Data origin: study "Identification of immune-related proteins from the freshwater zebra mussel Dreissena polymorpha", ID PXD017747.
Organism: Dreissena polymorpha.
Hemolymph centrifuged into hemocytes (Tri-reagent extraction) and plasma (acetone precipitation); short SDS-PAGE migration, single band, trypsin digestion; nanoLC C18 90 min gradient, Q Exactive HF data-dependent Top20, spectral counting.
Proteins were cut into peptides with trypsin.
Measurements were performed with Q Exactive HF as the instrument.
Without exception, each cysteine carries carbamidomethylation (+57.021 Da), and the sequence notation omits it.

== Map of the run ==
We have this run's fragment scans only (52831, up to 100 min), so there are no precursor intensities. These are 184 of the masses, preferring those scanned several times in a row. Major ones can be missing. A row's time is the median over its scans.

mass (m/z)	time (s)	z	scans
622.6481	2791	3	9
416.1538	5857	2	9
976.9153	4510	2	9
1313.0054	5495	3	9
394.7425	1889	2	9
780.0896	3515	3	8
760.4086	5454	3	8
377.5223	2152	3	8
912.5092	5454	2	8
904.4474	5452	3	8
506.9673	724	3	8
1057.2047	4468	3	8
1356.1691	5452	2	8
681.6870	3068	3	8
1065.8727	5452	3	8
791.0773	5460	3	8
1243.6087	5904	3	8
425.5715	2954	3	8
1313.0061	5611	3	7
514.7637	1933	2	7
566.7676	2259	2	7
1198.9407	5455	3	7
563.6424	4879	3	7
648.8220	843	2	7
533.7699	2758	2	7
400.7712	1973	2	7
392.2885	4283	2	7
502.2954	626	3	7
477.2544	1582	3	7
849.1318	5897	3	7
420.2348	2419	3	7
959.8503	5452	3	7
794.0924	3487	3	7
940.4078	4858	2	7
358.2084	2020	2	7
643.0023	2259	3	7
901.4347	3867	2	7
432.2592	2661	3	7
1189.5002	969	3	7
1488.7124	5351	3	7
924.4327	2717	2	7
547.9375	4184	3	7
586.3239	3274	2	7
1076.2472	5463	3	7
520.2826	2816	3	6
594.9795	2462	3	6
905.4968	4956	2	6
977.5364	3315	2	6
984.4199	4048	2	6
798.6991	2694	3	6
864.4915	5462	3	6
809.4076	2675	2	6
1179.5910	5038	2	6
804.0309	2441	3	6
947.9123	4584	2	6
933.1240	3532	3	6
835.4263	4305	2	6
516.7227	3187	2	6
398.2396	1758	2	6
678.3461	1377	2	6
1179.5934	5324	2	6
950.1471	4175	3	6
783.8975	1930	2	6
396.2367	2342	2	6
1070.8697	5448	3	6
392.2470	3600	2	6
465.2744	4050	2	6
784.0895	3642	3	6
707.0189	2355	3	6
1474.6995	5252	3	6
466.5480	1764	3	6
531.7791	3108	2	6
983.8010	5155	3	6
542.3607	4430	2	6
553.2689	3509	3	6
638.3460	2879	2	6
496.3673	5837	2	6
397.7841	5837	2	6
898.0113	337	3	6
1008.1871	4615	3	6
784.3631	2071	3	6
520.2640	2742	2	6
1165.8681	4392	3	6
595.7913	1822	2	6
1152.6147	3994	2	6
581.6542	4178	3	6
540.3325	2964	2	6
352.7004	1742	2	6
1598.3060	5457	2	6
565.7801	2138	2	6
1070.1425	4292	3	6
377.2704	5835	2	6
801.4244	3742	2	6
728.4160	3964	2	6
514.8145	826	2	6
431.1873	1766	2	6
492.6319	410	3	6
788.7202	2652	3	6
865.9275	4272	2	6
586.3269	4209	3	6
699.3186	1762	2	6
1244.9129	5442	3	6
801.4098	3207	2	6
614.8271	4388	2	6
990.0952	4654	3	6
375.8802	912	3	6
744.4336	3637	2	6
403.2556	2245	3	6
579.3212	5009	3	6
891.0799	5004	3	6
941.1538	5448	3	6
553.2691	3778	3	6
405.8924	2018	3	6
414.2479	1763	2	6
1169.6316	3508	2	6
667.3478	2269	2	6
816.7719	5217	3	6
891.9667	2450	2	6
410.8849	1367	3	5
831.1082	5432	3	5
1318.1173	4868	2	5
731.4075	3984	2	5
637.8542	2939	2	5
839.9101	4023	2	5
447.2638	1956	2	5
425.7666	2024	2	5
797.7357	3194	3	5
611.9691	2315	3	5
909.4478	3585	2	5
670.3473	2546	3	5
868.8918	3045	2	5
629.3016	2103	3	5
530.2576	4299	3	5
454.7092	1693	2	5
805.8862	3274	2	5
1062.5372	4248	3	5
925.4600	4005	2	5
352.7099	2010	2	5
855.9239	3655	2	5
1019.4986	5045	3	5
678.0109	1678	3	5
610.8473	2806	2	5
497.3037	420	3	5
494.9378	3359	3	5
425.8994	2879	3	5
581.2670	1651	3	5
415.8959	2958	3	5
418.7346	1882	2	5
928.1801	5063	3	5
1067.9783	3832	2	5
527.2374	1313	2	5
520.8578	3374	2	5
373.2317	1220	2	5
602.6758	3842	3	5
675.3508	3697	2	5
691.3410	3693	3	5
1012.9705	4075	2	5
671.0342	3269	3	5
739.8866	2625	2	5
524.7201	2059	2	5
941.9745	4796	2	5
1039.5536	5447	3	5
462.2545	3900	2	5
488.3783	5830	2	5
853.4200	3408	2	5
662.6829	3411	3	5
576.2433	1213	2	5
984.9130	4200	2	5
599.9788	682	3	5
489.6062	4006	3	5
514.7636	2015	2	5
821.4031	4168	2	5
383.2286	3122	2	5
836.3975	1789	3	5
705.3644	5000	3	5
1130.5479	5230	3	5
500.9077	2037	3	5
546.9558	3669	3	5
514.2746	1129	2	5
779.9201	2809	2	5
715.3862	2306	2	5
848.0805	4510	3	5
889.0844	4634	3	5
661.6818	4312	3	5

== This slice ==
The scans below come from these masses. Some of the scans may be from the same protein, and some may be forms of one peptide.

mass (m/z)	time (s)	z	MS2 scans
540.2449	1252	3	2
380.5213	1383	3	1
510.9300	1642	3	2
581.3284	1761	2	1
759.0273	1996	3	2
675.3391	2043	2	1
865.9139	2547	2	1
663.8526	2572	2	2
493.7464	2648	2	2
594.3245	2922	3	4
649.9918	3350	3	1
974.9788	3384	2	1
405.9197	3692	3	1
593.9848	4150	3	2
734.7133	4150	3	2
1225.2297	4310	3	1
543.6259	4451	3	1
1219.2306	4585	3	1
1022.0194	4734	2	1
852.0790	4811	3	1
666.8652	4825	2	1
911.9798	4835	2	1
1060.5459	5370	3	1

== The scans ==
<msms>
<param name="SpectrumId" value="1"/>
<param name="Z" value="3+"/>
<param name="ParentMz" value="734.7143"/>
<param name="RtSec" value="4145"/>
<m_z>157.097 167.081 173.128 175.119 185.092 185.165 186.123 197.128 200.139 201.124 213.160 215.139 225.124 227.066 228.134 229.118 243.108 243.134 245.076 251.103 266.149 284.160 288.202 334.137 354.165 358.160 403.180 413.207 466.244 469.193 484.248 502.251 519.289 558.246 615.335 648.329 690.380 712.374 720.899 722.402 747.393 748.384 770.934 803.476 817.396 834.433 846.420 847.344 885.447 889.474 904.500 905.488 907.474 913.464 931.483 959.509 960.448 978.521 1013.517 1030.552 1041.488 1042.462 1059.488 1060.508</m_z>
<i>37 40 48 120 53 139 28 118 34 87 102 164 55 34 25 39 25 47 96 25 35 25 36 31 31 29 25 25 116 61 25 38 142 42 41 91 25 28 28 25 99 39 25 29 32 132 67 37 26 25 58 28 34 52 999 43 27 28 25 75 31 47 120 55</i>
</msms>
Best match: VLSSDLSDNQLVPSVEGSSIR (confidence 99%)
From: FAS1 domain-containing protein (DPMN_120420, A0A9D4GN94)
Marked peaks:
m/z 931.483: y9
m/z 519.289: y5
m/z 185.165: a2
m/z 834.433: y8
m/z 1059.488: b10
m/z 175.119: y1
m/z 197.128: int. VP
m/z 466.244: y9^2
m/z 213.160: b2
m/z 747.393: y7
m/z 648.329: y6
m/z 201.124: int. LS
m/z 1030.552: y10
m/z 185.092: int. PS
m/z 913.464: y9-H2O
m/z 173.128: int. LS-CO
m/z 1042.462: b10-NH3
m/z 615.335: b6
m/z 167.081: int. PS-H2O
m/z 229.118: int. DL
m/z 502.251: b5
m/z 157.097: int. PS-CO
m/z 288.202: y2
m/z 266.149: int. VPS-H2O
m/z 817.396: b8
m/z 1041.488: b10-H2O
m/z 403.180: int. LSSD
m/z 243.108: int. NQ
m/z 284.160: int. VPS
m/z 1013.517: y10-NH3

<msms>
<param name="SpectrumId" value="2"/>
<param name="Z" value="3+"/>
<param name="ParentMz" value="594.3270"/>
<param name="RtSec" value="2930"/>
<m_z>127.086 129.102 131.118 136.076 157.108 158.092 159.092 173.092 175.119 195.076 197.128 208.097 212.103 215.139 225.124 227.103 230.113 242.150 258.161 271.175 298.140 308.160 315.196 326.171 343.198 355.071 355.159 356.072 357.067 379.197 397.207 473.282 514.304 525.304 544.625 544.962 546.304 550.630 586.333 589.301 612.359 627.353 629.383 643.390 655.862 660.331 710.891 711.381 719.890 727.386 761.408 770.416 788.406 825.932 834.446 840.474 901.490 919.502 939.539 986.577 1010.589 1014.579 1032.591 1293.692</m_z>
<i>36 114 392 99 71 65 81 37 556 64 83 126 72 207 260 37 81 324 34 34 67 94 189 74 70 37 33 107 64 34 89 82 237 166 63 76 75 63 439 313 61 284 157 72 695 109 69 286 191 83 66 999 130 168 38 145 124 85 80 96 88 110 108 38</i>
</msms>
Best match: LQTQGPEAVIDRNLAR (confidence 99%)
From: Annexin (DPMN_036687, A0A9D4RP24)
Marked peaks:
m/z 770.416: y14^2
m/z 655.862: y12^2
m/z 175.119: y1
m/z 242.150: b2
m/z 711.381: y13-NH3^2
m/z 627.353: y11^2
m/z 225.124: b2-NH3
m/z 514.304: y9^2
m/z 719.890: y13^2
m/z 315.196: y5^2
m/z 825.932: y15-NH3^2
m/z 629.383: y5
m/z 840.474: y7-NH3
m/z 397.207: int. PEAV
m/z 727.386: y6-NH3
m/z 473.282: y4
m/z 230.113: int. QT
m/z 939.539: y8-NH3
m/z 326.171: b3-NH3
m/z 212.103: int. QT-H2O
m/z 157.108: y1-H2O
m/z 343.198: b3
m/z 710.891: y13-H2O^2
m/z 298.140: int. PEA
m/z 761.408: y14-H2O^2
m/z 158.092: y1-NH3
m/z 612.359: y5-NH3
m/z 1293.692: y12-NH3
m/z 834.446: y15^2
m/z 227.103: int. PE
m/z 355.159: int. GPEA

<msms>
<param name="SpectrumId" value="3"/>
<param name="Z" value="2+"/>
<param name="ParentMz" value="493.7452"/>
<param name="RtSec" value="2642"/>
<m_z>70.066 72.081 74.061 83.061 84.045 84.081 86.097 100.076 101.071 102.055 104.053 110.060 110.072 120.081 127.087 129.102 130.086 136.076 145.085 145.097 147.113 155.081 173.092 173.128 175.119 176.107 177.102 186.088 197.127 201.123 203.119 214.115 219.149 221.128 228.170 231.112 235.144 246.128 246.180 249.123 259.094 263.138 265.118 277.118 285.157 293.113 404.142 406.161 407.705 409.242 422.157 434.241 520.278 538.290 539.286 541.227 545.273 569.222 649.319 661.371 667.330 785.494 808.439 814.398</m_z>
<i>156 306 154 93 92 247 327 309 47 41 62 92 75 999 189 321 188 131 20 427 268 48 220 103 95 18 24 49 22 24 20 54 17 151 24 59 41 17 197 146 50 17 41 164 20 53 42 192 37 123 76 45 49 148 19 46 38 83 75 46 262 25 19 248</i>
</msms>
Best match: ATFEEYVK (confidence 99%)
From: Annexin (DPMN_036687, A0A9D4RP24)
Marked peaks:
m/z 120.081: immonium F
m/z 145.097: a2
m/z 129.102: y1-H2O
m/z 72.081: immonium V
m/z 147.113: y1
m/z 667.330: y5
m/z 814.398: y6
m/z 84.081: immonium K-NH3
m/z 173.092: b2
m/z 246.180: y2
m/z 406.161: int. FEE
m/z 130.086: y1-NH3
m/z 277.118: int. FE
m/z 74.061: immonium T
m/z 221.128: int. TF-CO
m/z 538.290: y4
m/z 249.123: int. TF
m/z 136.076: immonium Y
m/z 409.242: y3
m/z 84.045: immonium E-H2O
m/z 569.222: int. FEEY
m/z 422.157: int. EEY
m/z 649.319: y5-H2O
m/z 231.112: int. TF-H2O
m/z 293.113: int. EY
m/z 259.094: int. EE
m/z 520.278: y4-H2O
m/z 155.081: b2-H2O
m/z 404.142: int. EEY-H2O
m/z 102.055: immonium E
m/z 235.144: int. YV-CO
m/z 265.118: int. EY-CO
m/z 407.705: y6^2
m/z 228.170: y2-H2O
m/z 263.138: int. YV

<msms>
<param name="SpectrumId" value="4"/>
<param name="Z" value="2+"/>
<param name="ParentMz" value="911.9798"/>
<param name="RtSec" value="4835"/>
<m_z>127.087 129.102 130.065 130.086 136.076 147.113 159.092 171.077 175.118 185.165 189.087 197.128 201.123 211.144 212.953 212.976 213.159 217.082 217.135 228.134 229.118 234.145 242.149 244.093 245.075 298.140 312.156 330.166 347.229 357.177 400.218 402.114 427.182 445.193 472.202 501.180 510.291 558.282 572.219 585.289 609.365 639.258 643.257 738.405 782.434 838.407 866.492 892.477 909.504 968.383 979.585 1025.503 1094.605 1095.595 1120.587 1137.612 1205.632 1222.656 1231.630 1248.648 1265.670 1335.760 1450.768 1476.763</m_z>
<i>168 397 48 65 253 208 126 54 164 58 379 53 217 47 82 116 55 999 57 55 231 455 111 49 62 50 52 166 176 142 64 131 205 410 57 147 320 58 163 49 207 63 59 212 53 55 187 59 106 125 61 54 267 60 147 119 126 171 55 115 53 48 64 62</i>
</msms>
Best match: SEIDLQDIK(+43.01)EVYLSK (confidence 85%)
From: Annexin (DPMN_036687, A0A9D4RP24)
Marked peaks:
m/z 217.082: b2
m/z 234.145: y2
m/z 445.193: b4
m/z 129.102: y1-H2O
m/z 189.087: a2
m/z 510.291: y4
m/z 136.076: immonium Y
m/z 229.118: int. ID
m/z 201.123: int. LS
m/z 738.405: y6
m/z 147.113: y1
m/z 609.365: y5
m/z 427.182: b4-H2O
m/z 347.229: y3
m/z 330.166: b3
m/z 1120.587: y9-NH3
m/z 357.177: int. DLQ
m/z 1137.612: y9
m/z 1248.648: y10-NH3
m/z 242.149: int. LQ
m/z 909.504: y7
m/z 130.086: y1-NH3
m/z 400.218: int. DIK(+43.01)
m/z 1476.763: y12-NH3
m/z 892.477: y7-NH3
m/z 558.282: b5
m/z 472.202: int. DLQD
m/z 1265.670: y10
m/z 312.156: b3-H2O
m/z 244.093: int. QD

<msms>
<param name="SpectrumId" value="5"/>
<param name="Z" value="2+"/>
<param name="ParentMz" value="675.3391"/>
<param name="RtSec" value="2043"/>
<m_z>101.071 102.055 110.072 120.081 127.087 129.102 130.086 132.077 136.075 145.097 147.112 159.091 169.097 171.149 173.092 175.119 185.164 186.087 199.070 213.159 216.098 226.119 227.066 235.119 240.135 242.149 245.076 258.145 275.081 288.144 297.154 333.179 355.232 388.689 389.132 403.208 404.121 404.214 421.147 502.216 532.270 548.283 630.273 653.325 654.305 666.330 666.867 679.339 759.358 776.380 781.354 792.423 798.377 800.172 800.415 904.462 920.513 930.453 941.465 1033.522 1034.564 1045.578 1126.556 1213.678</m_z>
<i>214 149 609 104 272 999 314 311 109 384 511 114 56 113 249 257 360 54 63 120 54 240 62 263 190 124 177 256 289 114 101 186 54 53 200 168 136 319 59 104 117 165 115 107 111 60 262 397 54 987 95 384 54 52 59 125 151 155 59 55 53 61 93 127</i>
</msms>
Best match: EDANKLFQAGEK (confidence 99%)
From: Annexin (DPMN_036687, A0A9D4RP24)
Marked peaks:
m/z 129.102: y1-H2O
m/z 147.112: y1
m/z 679.339: y6
m/z 792.423: y7
m/z 404.214: y4
m/z 130.086: y1-NH3
m/z 258.145: y2-H2O
m/z 101.071: immonium Q
m/z 333.179: y3
m/z 245.076: b2
m/z 920.513: y8
m/z 102.055: a1
m/z 532.270: y5
m/z 654.305: b6-NH3
m/z 653.325: b6-H2O
m/z 120.081: immonium F
m/z 227.066: b2-H2O
m/z 666.330: precursor-H2O^2
m/z 1034.564: y9

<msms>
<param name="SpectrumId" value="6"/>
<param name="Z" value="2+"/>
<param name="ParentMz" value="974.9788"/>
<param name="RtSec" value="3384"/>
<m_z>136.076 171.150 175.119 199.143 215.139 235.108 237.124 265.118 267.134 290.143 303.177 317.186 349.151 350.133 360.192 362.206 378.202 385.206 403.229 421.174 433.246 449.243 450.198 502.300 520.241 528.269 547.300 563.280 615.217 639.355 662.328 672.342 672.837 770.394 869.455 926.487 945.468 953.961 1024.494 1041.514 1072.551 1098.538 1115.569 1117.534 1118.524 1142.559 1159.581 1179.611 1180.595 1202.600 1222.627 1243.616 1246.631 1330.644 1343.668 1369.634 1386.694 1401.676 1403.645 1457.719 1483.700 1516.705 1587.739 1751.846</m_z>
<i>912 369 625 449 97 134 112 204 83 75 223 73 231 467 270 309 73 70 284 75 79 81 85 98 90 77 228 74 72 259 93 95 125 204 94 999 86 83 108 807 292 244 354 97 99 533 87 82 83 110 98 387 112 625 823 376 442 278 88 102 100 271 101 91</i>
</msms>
Best match: VVYADASTTN(+0.98)GVMHVIDR (confidence 99%)
From: FAS1 domain-containing protein (DPMN_120420, A0A9D4GN94)
Marked peaks:
m/z 926.487: y8
m/z 136.076: immonium Y
m/z 1041.514: y9
m/z 175.119: y1
m/z 1330.644: y12
m/z 1142.559: y10
m/z 350.133: int. YAD
m/z 199.143: b2
m/z 1243.616: y11
m/z 171.150: a2
m/z 362.206: b3
m/z 403.229: y3
m/z 1401.676: y13
m/z 1516.705: y14
m/z 639.355: y5
m/z 770.394: y6
m/z 235.108: int. YA
m/z 1024.494: y9-NH3
m/z 1587.739: y15
m/z 502.300: y4
m/z 869.455: y7
m/z 433.246: b4
m/z 421.174: int. YADA
m/z 290.143: y2

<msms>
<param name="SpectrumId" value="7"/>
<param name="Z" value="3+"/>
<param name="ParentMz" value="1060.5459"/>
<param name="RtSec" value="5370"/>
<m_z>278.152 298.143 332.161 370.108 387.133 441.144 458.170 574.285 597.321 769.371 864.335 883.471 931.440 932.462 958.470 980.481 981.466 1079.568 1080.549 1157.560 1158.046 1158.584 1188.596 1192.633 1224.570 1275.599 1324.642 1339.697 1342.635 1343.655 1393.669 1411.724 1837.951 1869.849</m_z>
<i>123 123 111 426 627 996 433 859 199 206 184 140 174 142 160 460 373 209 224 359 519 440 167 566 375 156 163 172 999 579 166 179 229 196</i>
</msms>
Best match: RYADVLFDVLFAGGQLAPGGSILEDPDQSK picked at isotope +1 (confidence 90%)
From: W2 domain-containing protein (DPMN_001993, A0A9D4MLZ7)
Marked peaks:
m/z 1342.635: y13
m/z 574.285: y5
m/z 1192.633: b10
m/z 980.481: b8
m/z 1157.560: y23^2
m/z 1079.568: b9
m/z 931.440: y8
m/z 1339.697: b11
m/z 1188.596: y11
m/z 1324.642: y13-H2O
m/z 883.471: b16^2

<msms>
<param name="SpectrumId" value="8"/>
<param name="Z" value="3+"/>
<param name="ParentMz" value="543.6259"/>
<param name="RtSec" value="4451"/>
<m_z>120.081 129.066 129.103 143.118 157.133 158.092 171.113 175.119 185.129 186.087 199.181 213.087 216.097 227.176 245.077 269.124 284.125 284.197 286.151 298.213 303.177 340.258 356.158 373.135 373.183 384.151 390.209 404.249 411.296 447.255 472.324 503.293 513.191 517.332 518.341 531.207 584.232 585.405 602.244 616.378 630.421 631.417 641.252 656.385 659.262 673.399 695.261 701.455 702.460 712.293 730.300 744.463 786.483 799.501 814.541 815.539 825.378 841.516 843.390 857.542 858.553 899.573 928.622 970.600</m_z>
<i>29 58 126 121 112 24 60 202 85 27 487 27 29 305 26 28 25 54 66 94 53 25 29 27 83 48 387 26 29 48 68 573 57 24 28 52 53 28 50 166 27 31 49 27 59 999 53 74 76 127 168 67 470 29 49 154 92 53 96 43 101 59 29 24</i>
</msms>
Best match: GAGTDEQAIIGIISQR (confidence 99%)
From: Annexin (DPMN_036687, A0A9D4RP24)
Marked peaks:
m/z 673.399: y6
m/z 503.293: y4
m/z 199.181: int. II-CO
m/z 786.483: y7
m/z 390.209: y3
m/z 227.176: int. II
m/z 175.119: y1
m/z 730.300: b8
m/z 616.378: y5
m/z 712.293: b8-H2O
m/z 143.118: int. IG-CO
m/z 157.133: int. AI-CO
m/z 843.390: b9
m/z 298.213: int. AII
m/z 825.378: b9-H2O
m/z 185.129: int. AI
m/z 373.183: y3-NH3
m/z 286.151: y2-NH3
m/z 171.113: int. IG
m/z 659.262: b7
m/z 899.573: y8
m/z 129.066: b2
m/z 513.191: b6-H2O
m/z 284.197: int. IIG
m/z 303.177: y2
m/z 531.207: b6
m/z 641.252: b7-H2O
m/z 384.151: b5-H2O
m/z 216.097: int. SQ
m/z 269.124: b4-H2O
m/z 373.135: int. DEQ
m/z 186.087: b3
m/z 245.077: int. DE
m/z 970.600: y9
m/z 158.092: a3

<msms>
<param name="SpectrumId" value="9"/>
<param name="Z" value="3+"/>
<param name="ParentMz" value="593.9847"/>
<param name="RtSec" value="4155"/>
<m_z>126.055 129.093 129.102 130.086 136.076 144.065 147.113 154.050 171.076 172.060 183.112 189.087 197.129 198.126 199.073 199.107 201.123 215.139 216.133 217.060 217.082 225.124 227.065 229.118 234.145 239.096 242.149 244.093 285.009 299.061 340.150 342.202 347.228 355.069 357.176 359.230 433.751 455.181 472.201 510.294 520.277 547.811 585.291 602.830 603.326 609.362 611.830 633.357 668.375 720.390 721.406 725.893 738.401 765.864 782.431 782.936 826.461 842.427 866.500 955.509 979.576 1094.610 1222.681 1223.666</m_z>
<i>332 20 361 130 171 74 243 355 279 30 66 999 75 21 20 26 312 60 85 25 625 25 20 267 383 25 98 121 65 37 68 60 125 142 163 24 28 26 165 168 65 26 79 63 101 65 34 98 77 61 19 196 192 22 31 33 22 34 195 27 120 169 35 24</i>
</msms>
Compared with scan 4, this peptide measures about 43.01 Da lighter. Shared peaks include scan 4's b2, y1, y2, y3, y4, y5 and y6. Shifted by that mass: scan 4's y7 to 866.500, y9 to 1094.610, y10 to 1222.681.
Best match: SEIDLQDIKEVYLSK (confidence 99%)
From: Annexin (DPMN_036687, A0A9D4RP24)
Marked peaks:
m/z 189.087: a2
m/z 217.082: b2
m/z 234.145: y2
m/z 129.102: y1-H2O
m/z 201.123: int. LS
m/z 229.118: int. ID
m/z 147.113: y1
m/z 725.893: y12^2
m/z 866.500: y7
m/z 738.401: y6
m/z 136.076: immonium Y
m/z 1094.610: y9
m/z 510.294: y4
m/z 472.201: int. DLQD
m/z 357.176: int. DLQ
m/z 130.086: y1-NH3
m/z 347.228: y3
m/z 244.093: int. QD
m/z 979.576: y8
m/z 603.326: y10-NH3^2
m/z 242.149: int. LQ
m/z 216.133: y2-H2O
m/z 668.375: y11^2
m/z 183.112: int. LS-H2O
m/z 520.277: int. KEVY
m/z 609.362: y5
m/z 602.830: y10-H2O^2
m/z 720.390: y6-H2O
m/z 342.202: int. IDL
m/z 1222.681: y10
m/z 611.830: y10^2
m/z 782.936: y13^2 isotope
m/z 782.431: y13^2
m/z 433.751: y7^2
m/z 547.811: y9^2
m/z 199.073: b2-H2O

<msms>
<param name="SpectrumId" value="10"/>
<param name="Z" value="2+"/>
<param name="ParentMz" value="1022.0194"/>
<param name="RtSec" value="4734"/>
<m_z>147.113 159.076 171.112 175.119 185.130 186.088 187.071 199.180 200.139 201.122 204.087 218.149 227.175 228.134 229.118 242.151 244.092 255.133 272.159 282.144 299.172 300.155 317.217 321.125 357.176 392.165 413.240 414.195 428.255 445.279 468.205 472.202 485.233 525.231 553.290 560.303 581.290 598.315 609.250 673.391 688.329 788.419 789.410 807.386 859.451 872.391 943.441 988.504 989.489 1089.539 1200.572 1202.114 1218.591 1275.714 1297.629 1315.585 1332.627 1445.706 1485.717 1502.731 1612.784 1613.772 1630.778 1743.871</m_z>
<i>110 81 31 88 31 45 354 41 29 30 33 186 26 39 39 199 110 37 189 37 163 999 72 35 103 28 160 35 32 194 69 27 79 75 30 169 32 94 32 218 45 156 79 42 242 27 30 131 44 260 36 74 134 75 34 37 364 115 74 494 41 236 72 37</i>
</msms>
Best match: DAIIQGLNETEADLDQVAK (confidence 99%)
From: W2 domain-containing protein (DPMN_001993, A0A9D4MLZ7)
Marked peaks:
m/z 300.155: b3
m/z 1502.731: y14
m/z 1332.627: y12
m/z 187.071: b2
m/z 1089.539: y10
m/z 859.451: y8
m/z 1613.772: y15-NH3
m/z 673.391: y6
m/z 242.151: int. IQ
m/z 445.279: y4
m/z 272.159: a3
m/z 218.149: y2
m/z 560.303: y5
m/z 299.172: int. IQG
m/z 413.240: b4
m/z 788.419: y7
m/z 1218.591: y11
m/z 988.504: y9
m/z 1445.706: y13
m/z 244.092: int. NE
m/z 147.113: y1
m/z 357.176: int. LNE
m/z 598.315: b6
m/z 159.076: a2
m/z 1485.717: y14-NH3
m/z 317.217: y3
m/z 1630.778: y15
m/z 186.088: int. QG
m/z 807.386: y15-NH3^2
m/z 199.180: int. II-CO
m/z 1612.784: y15-H2O
m/z 229.118: int. DL
m/z 228.134: int. LN
m/z 282.144: b3-H2O
m/z 1743.871: y16
m/z 1315.585: y12-NH3
m/z 1200.572: y11-H2O
m/z 414.195: int. GLNE
m/z 581.290: b6-NH3
m/z 428.255: y4-NH3
m/z 171.112: int. GL
m/z 185.130: int. AI
m/z 201.122: y2-NH3
m/z 200.139: y2-H2O
m/z 472.202: int. DLDQ
m/z 227.175: int. II

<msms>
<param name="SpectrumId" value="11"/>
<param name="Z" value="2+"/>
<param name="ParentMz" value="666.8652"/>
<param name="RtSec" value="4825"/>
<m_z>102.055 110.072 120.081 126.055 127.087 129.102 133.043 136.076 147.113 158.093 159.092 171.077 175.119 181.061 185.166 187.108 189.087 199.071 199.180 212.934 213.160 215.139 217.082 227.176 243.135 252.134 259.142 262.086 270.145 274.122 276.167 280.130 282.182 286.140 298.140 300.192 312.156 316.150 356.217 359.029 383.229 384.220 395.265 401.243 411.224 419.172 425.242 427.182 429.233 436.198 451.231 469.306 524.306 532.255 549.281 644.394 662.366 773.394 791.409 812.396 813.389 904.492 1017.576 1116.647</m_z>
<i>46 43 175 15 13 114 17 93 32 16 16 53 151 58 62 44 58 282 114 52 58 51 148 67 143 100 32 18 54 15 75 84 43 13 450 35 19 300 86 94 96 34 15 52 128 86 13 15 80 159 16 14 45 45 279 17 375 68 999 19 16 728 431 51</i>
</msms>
Best match: ESVLIEILCTR (confidence 99%)
From: Annexin (DPMN_036687, A0A9D4RP24)
Marked peaks:
m/z 791.409: y6
m/z 904.492: y7
m/z 298.140: b3-H2O
m/z 1017.576: y8
m/z 662.366: y5
m/z 316.150: b3
m/z 199.071: b2-H2O
m/z 549.281: y4
m/z 436.198: y3
m/z 175.119: y1
m/z 217.082: b2
m/z 243.135: int. IE
m/z 411.224: b4-H2O
m/z 199.180: int. LI-CO
m/z 356.217: int. LIE
m/z 419.172: y3-NH3
m/z 429.233: b4
m/z 276.167: y2
m/z 773.394: y6-H2O
m/z 227.176: int. LI
m/z 185.166: int. VL-CO
m/z 213.160: int. VL
m/z 189.087: a2
m/z 1116.647: y9
m/z 215.139: int. IE-CO
m/z 102.055: a1
m/z 532.255: y4-NH3
m/z 524.306: b5-H2O
m/z 187.108: int. SV
m/z 282.182: int. SVL-H2O
m/z 300.192: int. SVL
m/z 259.142: y2-NH3
m/z 262.086: int. CT
m/z 133.043: immonium C(cam)
m/z 158.093: y1-NH3
m/z 274.122: int. LC

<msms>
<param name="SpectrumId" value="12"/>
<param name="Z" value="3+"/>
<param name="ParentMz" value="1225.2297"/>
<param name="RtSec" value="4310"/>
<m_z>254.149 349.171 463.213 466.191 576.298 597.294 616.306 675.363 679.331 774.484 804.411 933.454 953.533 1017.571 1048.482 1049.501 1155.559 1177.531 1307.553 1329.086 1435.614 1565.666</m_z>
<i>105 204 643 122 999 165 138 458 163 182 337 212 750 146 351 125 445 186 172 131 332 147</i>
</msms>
Best match: GTIEDVPKLPPLQGADAM(+15.99)EEEEEEDEEVLNDSK picked at isotope +2 (confidence 85%)
From: Uncharacterized protein (DPMN_010682, A0A9D4N0C4)
Marked peaks:
m/z 576.298: y5
m/z 953.533: b9
m/z 463.213: y4
m/z 675.363: y6
m/z 1048.482: y9
m/z 804.411: y7
m/z 1435.614: y12
m/z 933.454: y8
m/z 349.171: y3
m/z 1177.531: y10
m/z 597.294: b6-H2O
m/z 254.149: b3-H2O

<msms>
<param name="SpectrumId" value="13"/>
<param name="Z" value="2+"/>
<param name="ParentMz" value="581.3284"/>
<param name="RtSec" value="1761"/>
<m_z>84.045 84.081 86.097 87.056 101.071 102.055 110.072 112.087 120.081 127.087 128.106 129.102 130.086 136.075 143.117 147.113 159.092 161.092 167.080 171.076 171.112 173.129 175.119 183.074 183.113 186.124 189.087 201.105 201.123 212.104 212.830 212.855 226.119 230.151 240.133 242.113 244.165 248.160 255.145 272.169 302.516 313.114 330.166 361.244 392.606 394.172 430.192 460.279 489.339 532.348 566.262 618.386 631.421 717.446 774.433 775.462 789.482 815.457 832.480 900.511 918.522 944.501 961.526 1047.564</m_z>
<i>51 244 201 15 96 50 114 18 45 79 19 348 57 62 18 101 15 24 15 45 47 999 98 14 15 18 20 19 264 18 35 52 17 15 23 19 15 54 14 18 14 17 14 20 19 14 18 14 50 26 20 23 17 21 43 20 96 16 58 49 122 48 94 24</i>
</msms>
Best match: TVEGGSVK(+43.01)ITK (confidence 85%)
From: FAS1 domain-containing protein (DPMN_120420, A0A9D4GN94)
Marked peaks:
m/z 173.129: a2
m/z 129.102: y1-H2O
m/z 201.123: b2
m/z 84.081: immonium K-NH3
m/z 86.097: immonium L/I
m/z 147.113: y1
m/z 961.526: y9
m/z 832.480: y8
m/z 130.086: y1-NH3
m/z 248.160: y2
m/z 84.045: immonium E-H2O
m/z 102.055: immonium E
m/z 944.501: y9-NH3
m/z 532.348: y4
m/z 361.244: y3
m/z 775.462: y7
m/z 631.421: y5
m/z 815.457: y8-NH3
m/z 230.151: y2-H2O
m/z 183.113: b2-H2O
m/z 330.166: b3

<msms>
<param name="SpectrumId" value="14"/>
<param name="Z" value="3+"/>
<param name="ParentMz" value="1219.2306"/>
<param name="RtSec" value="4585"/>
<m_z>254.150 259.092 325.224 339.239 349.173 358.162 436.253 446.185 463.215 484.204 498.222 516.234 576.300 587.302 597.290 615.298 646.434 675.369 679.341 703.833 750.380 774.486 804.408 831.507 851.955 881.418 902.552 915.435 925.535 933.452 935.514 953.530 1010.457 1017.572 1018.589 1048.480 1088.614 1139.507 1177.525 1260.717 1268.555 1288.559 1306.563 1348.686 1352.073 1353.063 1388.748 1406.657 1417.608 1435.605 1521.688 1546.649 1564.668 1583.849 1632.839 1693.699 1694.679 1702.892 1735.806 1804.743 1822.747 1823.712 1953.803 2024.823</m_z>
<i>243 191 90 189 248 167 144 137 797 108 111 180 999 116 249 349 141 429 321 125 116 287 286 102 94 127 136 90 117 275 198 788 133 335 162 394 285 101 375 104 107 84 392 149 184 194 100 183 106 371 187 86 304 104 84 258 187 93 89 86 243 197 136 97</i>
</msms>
Best match: GTIEDVPKLPPLQGADAMEEEEEEDEEVLNDSK (confidence 99%)
From: Uncharacterized protein (DPMN_010682, A0A9D4N0C4)
Marked peaks:
m/z 576.300: y5
m/z 463.215: y4
m/z 953.530: b9
m/z 675.369: y6
m/z 1048.480: y9
m/z 1306.563: y11
m/z 1177.525: y10
m/z 1435.605: y12
m/z 615.298: b6
m/z 1564.668: y13
m/z 804.408: y7
m/z 933.452: y8
m/z 1693.699: y14
m/z 597.290: b6-H2O
m/z 349.173: y3
m/z 254.150: b3-H2O
m/z 1822.747: y15
m/z 935.514: b9-H2O
m/z 259.092: int. EE
m/z 339.239: int. PKL
m/z 1352.073: y24^2
m/z 516.234: b5
m/z 358.162: int. IED
m/z 436.253: int. PPLQ
m/z 646.434: int. PKLPPL
m/z 446.185: y4-NH3
m/z 1953.803: y16
m/z 925.535: a9
m/z 587.302: a6
m/z 498.222: b5-H2O
m/z 1417.608: y12-H2O
m/z 1260.717: b12
m/z 2024.823: y17
m/z 851.955: b17^2
m/z 1702.892: b17
m/z 325.224: int. VPK
m/z 915.435: y8-H2O
m/z 1546.649: y13-H2O
m/z 1804.743: y15-H2O
m/z 1288.559: y11-H2O

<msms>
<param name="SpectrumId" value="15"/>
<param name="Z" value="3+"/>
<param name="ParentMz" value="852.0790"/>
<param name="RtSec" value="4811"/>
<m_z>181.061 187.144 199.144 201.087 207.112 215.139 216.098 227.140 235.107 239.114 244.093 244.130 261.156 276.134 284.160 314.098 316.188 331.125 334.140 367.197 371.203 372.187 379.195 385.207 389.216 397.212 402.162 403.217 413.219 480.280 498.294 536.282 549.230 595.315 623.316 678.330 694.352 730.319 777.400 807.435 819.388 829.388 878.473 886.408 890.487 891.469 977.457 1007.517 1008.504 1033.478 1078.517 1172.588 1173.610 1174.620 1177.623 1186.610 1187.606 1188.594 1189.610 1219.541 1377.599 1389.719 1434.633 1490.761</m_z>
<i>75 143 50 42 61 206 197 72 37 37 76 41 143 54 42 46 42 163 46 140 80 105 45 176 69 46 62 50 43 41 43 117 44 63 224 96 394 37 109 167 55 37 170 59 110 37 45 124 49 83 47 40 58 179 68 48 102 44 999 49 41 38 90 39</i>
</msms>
Best match: SQDAFVTHFTNEGLEAIASFQNK (confidence 99%)
From: W2 domain-containing protein (DPMN_001993, A0A9D4MLZ7)
Marked peaks:
m/z 694.352: y6
m/z 623.316: y5
m/z 216.098: b2
m/z 385.207: int. EAIA
m/z 878.473: y8
m/z 807.435: y7
m/z 331.125: b3
m/z 261.156: y2
m/z 1007.517: y9
m/z 536.282: y4
m/z 372.187: y3-NH3
m/z 1434.633: b13
m/z 1033.478: b9
m/z 371.203: y3-H2O
m/z 389.216: y3
m/z 1177.623: y11
m/z 402.162: b4
m/z 886.408: b8
m/z 314.098: b3-NH3
m/z 334.140: int. DAF
m/z 549.230: b5
m/z 244.130: y2-NH3
m/z 1377.599: b12

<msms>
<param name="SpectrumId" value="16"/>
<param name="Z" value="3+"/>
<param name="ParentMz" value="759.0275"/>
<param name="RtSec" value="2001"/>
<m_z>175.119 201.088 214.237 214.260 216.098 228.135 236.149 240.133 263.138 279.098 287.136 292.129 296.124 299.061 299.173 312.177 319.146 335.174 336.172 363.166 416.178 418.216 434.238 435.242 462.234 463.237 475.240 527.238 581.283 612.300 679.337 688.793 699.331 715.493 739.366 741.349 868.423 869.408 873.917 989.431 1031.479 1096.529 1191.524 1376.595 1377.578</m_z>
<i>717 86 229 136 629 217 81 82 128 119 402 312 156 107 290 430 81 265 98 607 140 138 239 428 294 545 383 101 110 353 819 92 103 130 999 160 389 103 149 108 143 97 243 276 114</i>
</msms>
Best match: TNAEIKEINACYQQHYHR (confidence 99%)
From: Annexin (DPMN_036687, A0A9D4RP24)
Marked peaks:
m/z 175.119: y1
m/z 216.098: b2
m/z 312.177: y2
m/z 287.136: b3
m/z 868.423: y6
m/z 475.240: y3
m/z 612.300: y4
m/z 299.173: int. INA
m/z 1376.595: y10
m/z 1191.524: y8
m/z 873.917: y13^2
m/z 1031.479: y7
m/z 416.178: b4
m/z 688.793: y10^2

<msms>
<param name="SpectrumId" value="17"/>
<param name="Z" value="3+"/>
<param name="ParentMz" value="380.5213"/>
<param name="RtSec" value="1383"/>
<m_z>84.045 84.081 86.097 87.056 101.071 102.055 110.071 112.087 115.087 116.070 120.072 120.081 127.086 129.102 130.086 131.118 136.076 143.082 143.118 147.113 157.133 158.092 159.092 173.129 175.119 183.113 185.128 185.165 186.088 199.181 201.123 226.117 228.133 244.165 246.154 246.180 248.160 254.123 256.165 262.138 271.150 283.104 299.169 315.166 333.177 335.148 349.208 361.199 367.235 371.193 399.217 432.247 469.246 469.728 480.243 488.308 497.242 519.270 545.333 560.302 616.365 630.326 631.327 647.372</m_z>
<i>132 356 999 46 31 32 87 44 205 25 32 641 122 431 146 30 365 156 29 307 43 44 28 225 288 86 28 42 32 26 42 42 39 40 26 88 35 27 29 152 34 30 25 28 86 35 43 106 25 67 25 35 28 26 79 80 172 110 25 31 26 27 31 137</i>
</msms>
Best match: NRPEYFADK (confidence 99%)
From: Annexin (DPMN_036687, A0A9D4RP24)
Marked peaks:
m/z 120.081: immonium F
m/z 129.102: y1-H2O
m/z 136.076: immonium Y
m/z 84.081: immonium K-NH3
m/z 147.113: y1
m/z 497.242: b4
m/z 262.138: y2
m/z 130.086: y1-NH3
m/z 84.045: immonium E-H2O
m/z 333.177: y3
m/z 480.243: y4
m/z 87.056: a1
m/z 112.087: immonium R-NH3
m/z 271.150: b2
m/z 102.055: immonium E
m/z 469.246: a4
m/z 315.166: y3-H2O
m/z 254.123: b2-NH3

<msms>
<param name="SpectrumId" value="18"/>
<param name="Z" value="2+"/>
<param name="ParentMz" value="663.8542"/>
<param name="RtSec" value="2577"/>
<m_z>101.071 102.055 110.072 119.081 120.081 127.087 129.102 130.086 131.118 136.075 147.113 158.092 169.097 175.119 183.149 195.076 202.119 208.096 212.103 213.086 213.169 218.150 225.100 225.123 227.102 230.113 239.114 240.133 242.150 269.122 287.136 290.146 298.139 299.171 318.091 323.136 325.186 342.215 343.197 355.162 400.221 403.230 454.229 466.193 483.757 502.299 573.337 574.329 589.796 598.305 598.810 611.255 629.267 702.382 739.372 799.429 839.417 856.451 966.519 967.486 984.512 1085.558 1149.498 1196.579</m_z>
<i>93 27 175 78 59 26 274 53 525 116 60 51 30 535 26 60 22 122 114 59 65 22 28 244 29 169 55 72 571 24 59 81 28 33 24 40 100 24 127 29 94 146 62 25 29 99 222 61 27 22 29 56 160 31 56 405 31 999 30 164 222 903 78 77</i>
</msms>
Compared with scan 2, the neutral mass is about 454.27 Da lighter. Recurring here: scan 2's b2, b3 and y1. Moved by the same mass, divided by the ion's charge: that scan's y11^2 to 400.221 (y7^2 here).
Best match: LQTQGPEAVIDR (confidence 99%)
From: Annexin (DPMN_036687, A0A9D4RP24)
Marked peaks:
m/z 856.451: y8
m/z 1085.558: y10
m/z 242.150: b2
m/z 175.119: y1
m/z 799.429: y7
m/z 225.123: b2-NH3
m/z 573.337: y5
m/z 984.512: y9
m/z 230.113: int. QT
m/z 967.486: y9-NH3
m/z 403.230: y3
m/z 343.197: b3
m/z 212.103: int. QT-H2O
m/z 325.186: b3-H2O
m/z 502.299: y4
m/z 400.221: y7^2
m/z 101.071: immonium Q
m/z 290.146: y2
m/z 1196.579: y11-NH3
m/z 454.229: b4-NH3
m/z 287.136: int. TQG
m/z 158.092: y1-NH3
m/z 702.382: y6
m/z 839.417: y8-NH3
m/z 355.162: int. GPEA
m/z 483.757: y9-H2O^2
m/z 227.102: int. PE
m/z 598.810: y11-H2O^2 isotope
m/z 298.139: int. PEA
m/z 102.055: immonium E
m/z 269.122: int. TQG-H2O
m/z 598.305: y11-H2O^2
m/z 202.119: int. QT-CO

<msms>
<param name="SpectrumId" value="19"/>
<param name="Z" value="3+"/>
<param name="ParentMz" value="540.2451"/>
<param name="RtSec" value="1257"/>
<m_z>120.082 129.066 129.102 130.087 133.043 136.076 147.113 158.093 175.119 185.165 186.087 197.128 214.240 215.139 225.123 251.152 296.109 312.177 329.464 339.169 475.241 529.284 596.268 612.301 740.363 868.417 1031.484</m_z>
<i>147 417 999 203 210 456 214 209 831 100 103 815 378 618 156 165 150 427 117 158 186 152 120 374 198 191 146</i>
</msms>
Against scan 16, this peptide measures about 656.35 Da lighter. The peaks in common include that scan's y1, y2, y3, y4, y6 and y7.
Best match: EINACYQQHYHR (confidence 99%)
From: Annexin (DPMN_036687, A0A9D4RP24)
Marked peaks:
m/z 175.119: y1
m/z 215.139: a2
m/z 136.076: immonium Y
m/z 312.177: y2
m/z 612.301: y4
m/z 133.043: immonium C(cam)
m/z 158.093: y1-NH3
m/z 740.363: y5
m/z 868.417: y6
m/z 475.241: y3
m/z 339.169: b3-H2O
m/z 225.123: b2-H2O
m/z 1031.484: y7
m/z 186.087: int. NA

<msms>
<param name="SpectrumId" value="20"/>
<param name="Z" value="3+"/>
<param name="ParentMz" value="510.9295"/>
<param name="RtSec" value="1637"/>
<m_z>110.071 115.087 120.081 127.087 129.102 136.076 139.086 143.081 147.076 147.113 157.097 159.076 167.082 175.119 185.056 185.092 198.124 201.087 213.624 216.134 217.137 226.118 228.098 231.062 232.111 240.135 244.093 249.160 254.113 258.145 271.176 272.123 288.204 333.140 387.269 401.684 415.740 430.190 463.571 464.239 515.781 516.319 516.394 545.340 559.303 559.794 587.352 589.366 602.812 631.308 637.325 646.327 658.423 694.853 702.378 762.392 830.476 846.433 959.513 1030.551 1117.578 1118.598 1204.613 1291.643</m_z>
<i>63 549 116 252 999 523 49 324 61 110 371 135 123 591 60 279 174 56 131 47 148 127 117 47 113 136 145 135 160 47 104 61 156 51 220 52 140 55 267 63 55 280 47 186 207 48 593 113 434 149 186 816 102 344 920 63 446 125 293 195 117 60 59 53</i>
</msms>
Best match: AAPSSSAEKDAEVIR (confidence 99%)
From: Annexin (DPMN_036687, A0A9D4RP24)
Marked peaks:
m/z 702.378: y6
m/z 646.327: y12^2
m/z 587.352: y5
m/z 175.119: y1
m/z 115.087: a2
m/z 830.476: y7
m/z 602.812: y11^2
m/z 157.097: int. PS-CO
m/z 694.853: y13^2
m/z 143.081: b2
m/z 959.513: y8
m/z 516.319: y4
m/z 185.092: int. PS
m/z 463.571: y13^3
m/z 387.269: y3
m/z 559.303: y10^2
m/z 1030.551: y9
m/z 637.325: y12-H2O^2
m/z 254.113: int. PSS-H2O
m/z 288.204: y2
m/z 415.740: y7^2
m/z 240.135: b3
m/z 159.076: int. SA
m/z 167.082: int. PS-H2O
m/z 1117.578: y10
m/z 271.176: y2-NH3
m/z 272.123: int. PSS
m/z 1204.613: y11
m/z 201.087: int. AE
m/z 515.781: y9^2
m/z 430.190: int. PSSSA
m/z 1291.643: y12
m/z 333.140: int. SSSA
m/z 258.145: int. EK

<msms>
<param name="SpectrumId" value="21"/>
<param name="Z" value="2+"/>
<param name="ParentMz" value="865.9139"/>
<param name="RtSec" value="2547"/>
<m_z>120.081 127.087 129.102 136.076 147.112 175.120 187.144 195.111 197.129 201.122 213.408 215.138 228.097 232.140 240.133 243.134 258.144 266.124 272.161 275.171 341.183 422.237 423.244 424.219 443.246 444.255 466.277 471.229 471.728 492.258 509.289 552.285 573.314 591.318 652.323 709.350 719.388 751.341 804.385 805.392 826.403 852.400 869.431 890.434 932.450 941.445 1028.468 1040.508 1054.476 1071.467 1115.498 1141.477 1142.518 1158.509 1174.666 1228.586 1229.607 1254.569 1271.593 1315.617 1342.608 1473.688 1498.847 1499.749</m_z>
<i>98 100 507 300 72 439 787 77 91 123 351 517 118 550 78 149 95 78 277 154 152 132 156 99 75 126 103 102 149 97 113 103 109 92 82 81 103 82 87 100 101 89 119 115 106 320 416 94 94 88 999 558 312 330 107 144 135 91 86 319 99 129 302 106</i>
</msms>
Best match: no peptide assigned

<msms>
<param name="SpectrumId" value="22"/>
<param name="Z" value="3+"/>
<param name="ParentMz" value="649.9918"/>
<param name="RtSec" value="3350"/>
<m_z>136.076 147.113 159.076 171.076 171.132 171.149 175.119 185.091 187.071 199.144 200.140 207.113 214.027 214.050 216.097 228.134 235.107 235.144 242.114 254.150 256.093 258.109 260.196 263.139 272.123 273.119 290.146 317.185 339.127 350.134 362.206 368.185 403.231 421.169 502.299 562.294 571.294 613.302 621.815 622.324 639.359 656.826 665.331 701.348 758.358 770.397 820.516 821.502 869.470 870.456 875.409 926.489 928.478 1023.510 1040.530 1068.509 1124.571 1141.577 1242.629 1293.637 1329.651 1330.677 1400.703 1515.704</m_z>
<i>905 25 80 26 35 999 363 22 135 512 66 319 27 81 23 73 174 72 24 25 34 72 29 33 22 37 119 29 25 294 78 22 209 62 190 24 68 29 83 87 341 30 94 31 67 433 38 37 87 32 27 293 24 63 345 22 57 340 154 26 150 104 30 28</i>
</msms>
Relative to scan 6, the neutral mass is about 0.99 Da lighter. The peaks in common include scan 6's y1, y2, y3, y4, y5, y6, y7 and y8. Shifted by that mass: that scan's y9 to 1040.530, y10 to 1141.577, y11 to 1242.629, y12 to 1329.651, y13 to 1400.703.
Best match: VVYADASTTNGVMHVIDR (confidence 99%)
From: FAS1 domain-containing protein (DPMN_120420, A0A9D4GN94)
Marked peaks:
m/z 171.149: a2
m/z 136.076: immonium Y
m/z 199.144: b2
m/z 770.397: y6
m/z 175.119: y1
m/z 1040.530: y9
m/z 639.359: y5
m/z 1141.577: y10
m/z 207.113: int. YA-CO
m/z 350.134: int. YAD
m/z 926.489: y8
m/z 403.231: y3
m/z 502.299: y4
m/z 235.107: int. YA
m/z 1242.629: y11
m/z 1329.651: y12
m/z 187.071: int. AD
m/z 290.146: y2
m/z 665.331: y12^2
m/z 869.470: y7
m/z 622.324: y5-NH3
m/z 621.815: y11^2
m/z 159.076: int. AS
m/z 362.206: b3
m/z 258.109: int. ADA
m/z 235.144: int. VY-CO
m/z 571.294: y10^2
m/z 758.358: y14^2
m/z 1023.510: y9-NH3
m/z 421.169: int. YADA
m/z 273.119: y2-NH3
m/z 263.139: int. VY
m/z 1400.703: y13
m/z 656.826: y12-NH3^2
m/z 613.302: y11-NH3^2
m/z 1515.704: y14
m/z 875.409: y16^2
m/z 562.294: y10-H2O^2
m/z 216.097: int. TN

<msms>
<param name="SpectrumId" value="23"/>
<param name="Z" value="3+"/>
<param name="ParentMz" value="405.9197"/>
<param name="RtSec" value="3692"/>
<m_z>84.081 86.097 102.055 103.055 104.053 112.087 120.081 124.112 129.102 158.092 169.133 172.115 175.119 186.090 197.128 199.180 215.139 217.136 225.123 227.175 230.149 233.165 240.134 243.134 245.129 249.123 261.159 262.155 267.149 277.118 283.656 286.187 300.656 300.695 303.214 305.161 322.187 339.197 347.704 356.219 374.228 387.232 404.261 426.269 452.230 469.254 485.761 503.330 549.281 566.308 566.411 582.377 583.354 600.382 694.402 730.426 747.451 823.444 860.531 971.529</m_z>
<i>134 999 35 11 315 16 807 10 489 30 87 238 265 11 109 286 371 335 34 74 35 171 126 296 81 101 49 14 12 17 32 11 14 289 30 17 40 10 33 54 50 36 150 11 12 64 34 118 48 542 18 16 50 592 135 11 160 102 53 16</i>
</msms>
Best match: LLELFPVTKR (confidence 99%)
From: W2 domain-containing protein (DPMN_001993, A0A9D4MLZ7)
Marked peaks:
m/z 86.097: immonium L/I
m/z 120.081: immonium F
m/z 600.382: y5
m/z 215.139: int. LE-CO
m/z 243.134: int. LE
m/z 300.695: y5^2
m/z 199.180: a2
m/z 175.119: y1
m/z 233.165: int. LF-CO
m/z 747.451: y6
m/z 404.261: y3
m/z 84.081: immonium K-NH3
m/z 503.330: y4
m/z 197.128: int. PV
m/z 169.133: int. PV-CO
m/z 245.129: int. FP
m/z 227.175: b2
m/z 356.219: b3
m/z 860.531: y7
m/z 374.228: y6^2
m/z 583.354: y5-NH3
m/z 261.159: int. LF
m/z 387.232: y3-NH3
m/z 102.055: immonium E
m/z 230.149: int. TK
m/z 225.123: int. LE-H2O
m/z 158.092: y1-NH3
m/z 303.214: y2
m/z 112.087: immonium R-NH3
m/z 582.377: y5-H2O
m/z 730.426: y6-NH3
m/z 286.187: y2-NH3
m/z 426.269: int. PVTK

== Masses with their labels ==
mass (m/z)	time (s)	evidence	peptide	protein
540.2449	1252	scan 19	EINACYQQHYHR	Annexin (A0A9D4RP24)
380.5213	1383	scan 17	NRPEYFADK	Annexin (A0A9D4RP24)
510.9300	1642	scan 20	AAPSSSAEKDAEVIR	Annexin (A0A9D4RP24)
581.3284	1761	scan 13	TVEGGSVK(+43.01)ITK	FAS1 domain-containing protein (A0A9D4GN94)
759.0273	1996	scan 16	TNAEIKEINACYQQHYHR	Annexin (A0A9D4RP24)
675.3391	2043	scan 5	EDANKLFQAGEK	Annexin (A0A9D4RP24)
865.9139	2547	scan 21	unassigned	-
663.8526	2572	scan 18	LQTQGPEAVIDR	Annexin (A0A9D4RP24)
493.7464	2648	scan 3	ATFEEYVK	Annexin (A0A9D4RP24)
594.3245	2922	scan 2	LQTQGPEAVIDRNLAR	Annexin (A0A9D4RP24)
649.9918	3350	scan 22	VVYADASTTNGVMHVIDR	FAS1 domain-containing protein (A0A9D4GN94)
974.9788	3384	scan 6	VVYADASTTN(+0.98)GVMHVIDR	FAS1 domain-containing protein (A0A9D4GN94)
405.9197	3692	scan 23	LLELFPVTKR	W2 domain-containing protein (A0A9D4MLZ7)
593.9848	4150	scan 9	SEIDLQDIKEVYLSK	Annexin (A0A9D4RP24)
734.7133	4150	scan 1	VLSSDLSDNQLVPSVEGSSIR	FAS1 domain-containing protein (A0A9D4GN94)
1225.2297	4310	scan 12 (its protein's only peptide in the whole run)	GTIEDVPKLPPLQGADAM(+15.99)EEEEEEDEEVLNDSK picked at isotope +2	Uncharacterized protein (A0A9D4N0C4) (rests on one peptide)
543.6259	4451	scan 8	GAGTDEQAIIGIISQR	Annexin (A0A9D4RP24)
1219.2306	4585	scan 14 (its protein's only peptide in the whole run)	GTIEDVPKLPPLQGADAMEEEEEEDEEVLNDSK	Uncharacterized protein (A0A9D4N0C4) (rests on one peptide)
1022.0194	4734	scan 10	DAIIQGLNETEADLDQVAK	W2 domain-containing protein (A0A9D4MLZ7)
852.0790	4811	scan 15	SQDAFVTHFTNEGLEAIASFQNK	W2 domain-containing protein (A0A9D4MLZ7)
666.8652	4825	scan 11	ESVLIEILCTR	Annexin (A0A9D4RP24)
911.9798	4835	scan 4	SEIDLQDIK(+43.01)EVYLSK	Annexin (A0A9D4RP24)
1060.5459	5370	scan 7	RYADVLFDVLFAGGQLAPGGSILEDPDQSK picked at isotope +1	W2 domain-containing protein (A0A9D4MLZ7)

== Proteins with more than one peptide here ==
- Scans 1, 6, 13 and 22: 3 peptides of FAS1 domain-containing protein (DPMN_120420, A0A9D4GN94). These scans cover residues 119-139, 268-278 and 290-307 of its 345 residues.
- Scans 2, 3, 4, 5, 8, 9, 11, 16, 17, 18, 19 and 20: 11 peptides of Annexin (DPMN_036687, A0A9D4RP24). These scans cover residues 10-24, 29-44, 106-134, 171-198, 221-228, 259-267 and 290-304 of its 331 residues.
- Scans 7, 10, 15 and 23: 4 peptides of W2 domain-containing protein (DPMN_001993, A0A9D4MLZ7). These scans cover residues 85-103, 114-143 and 269-301 of its 468 residues.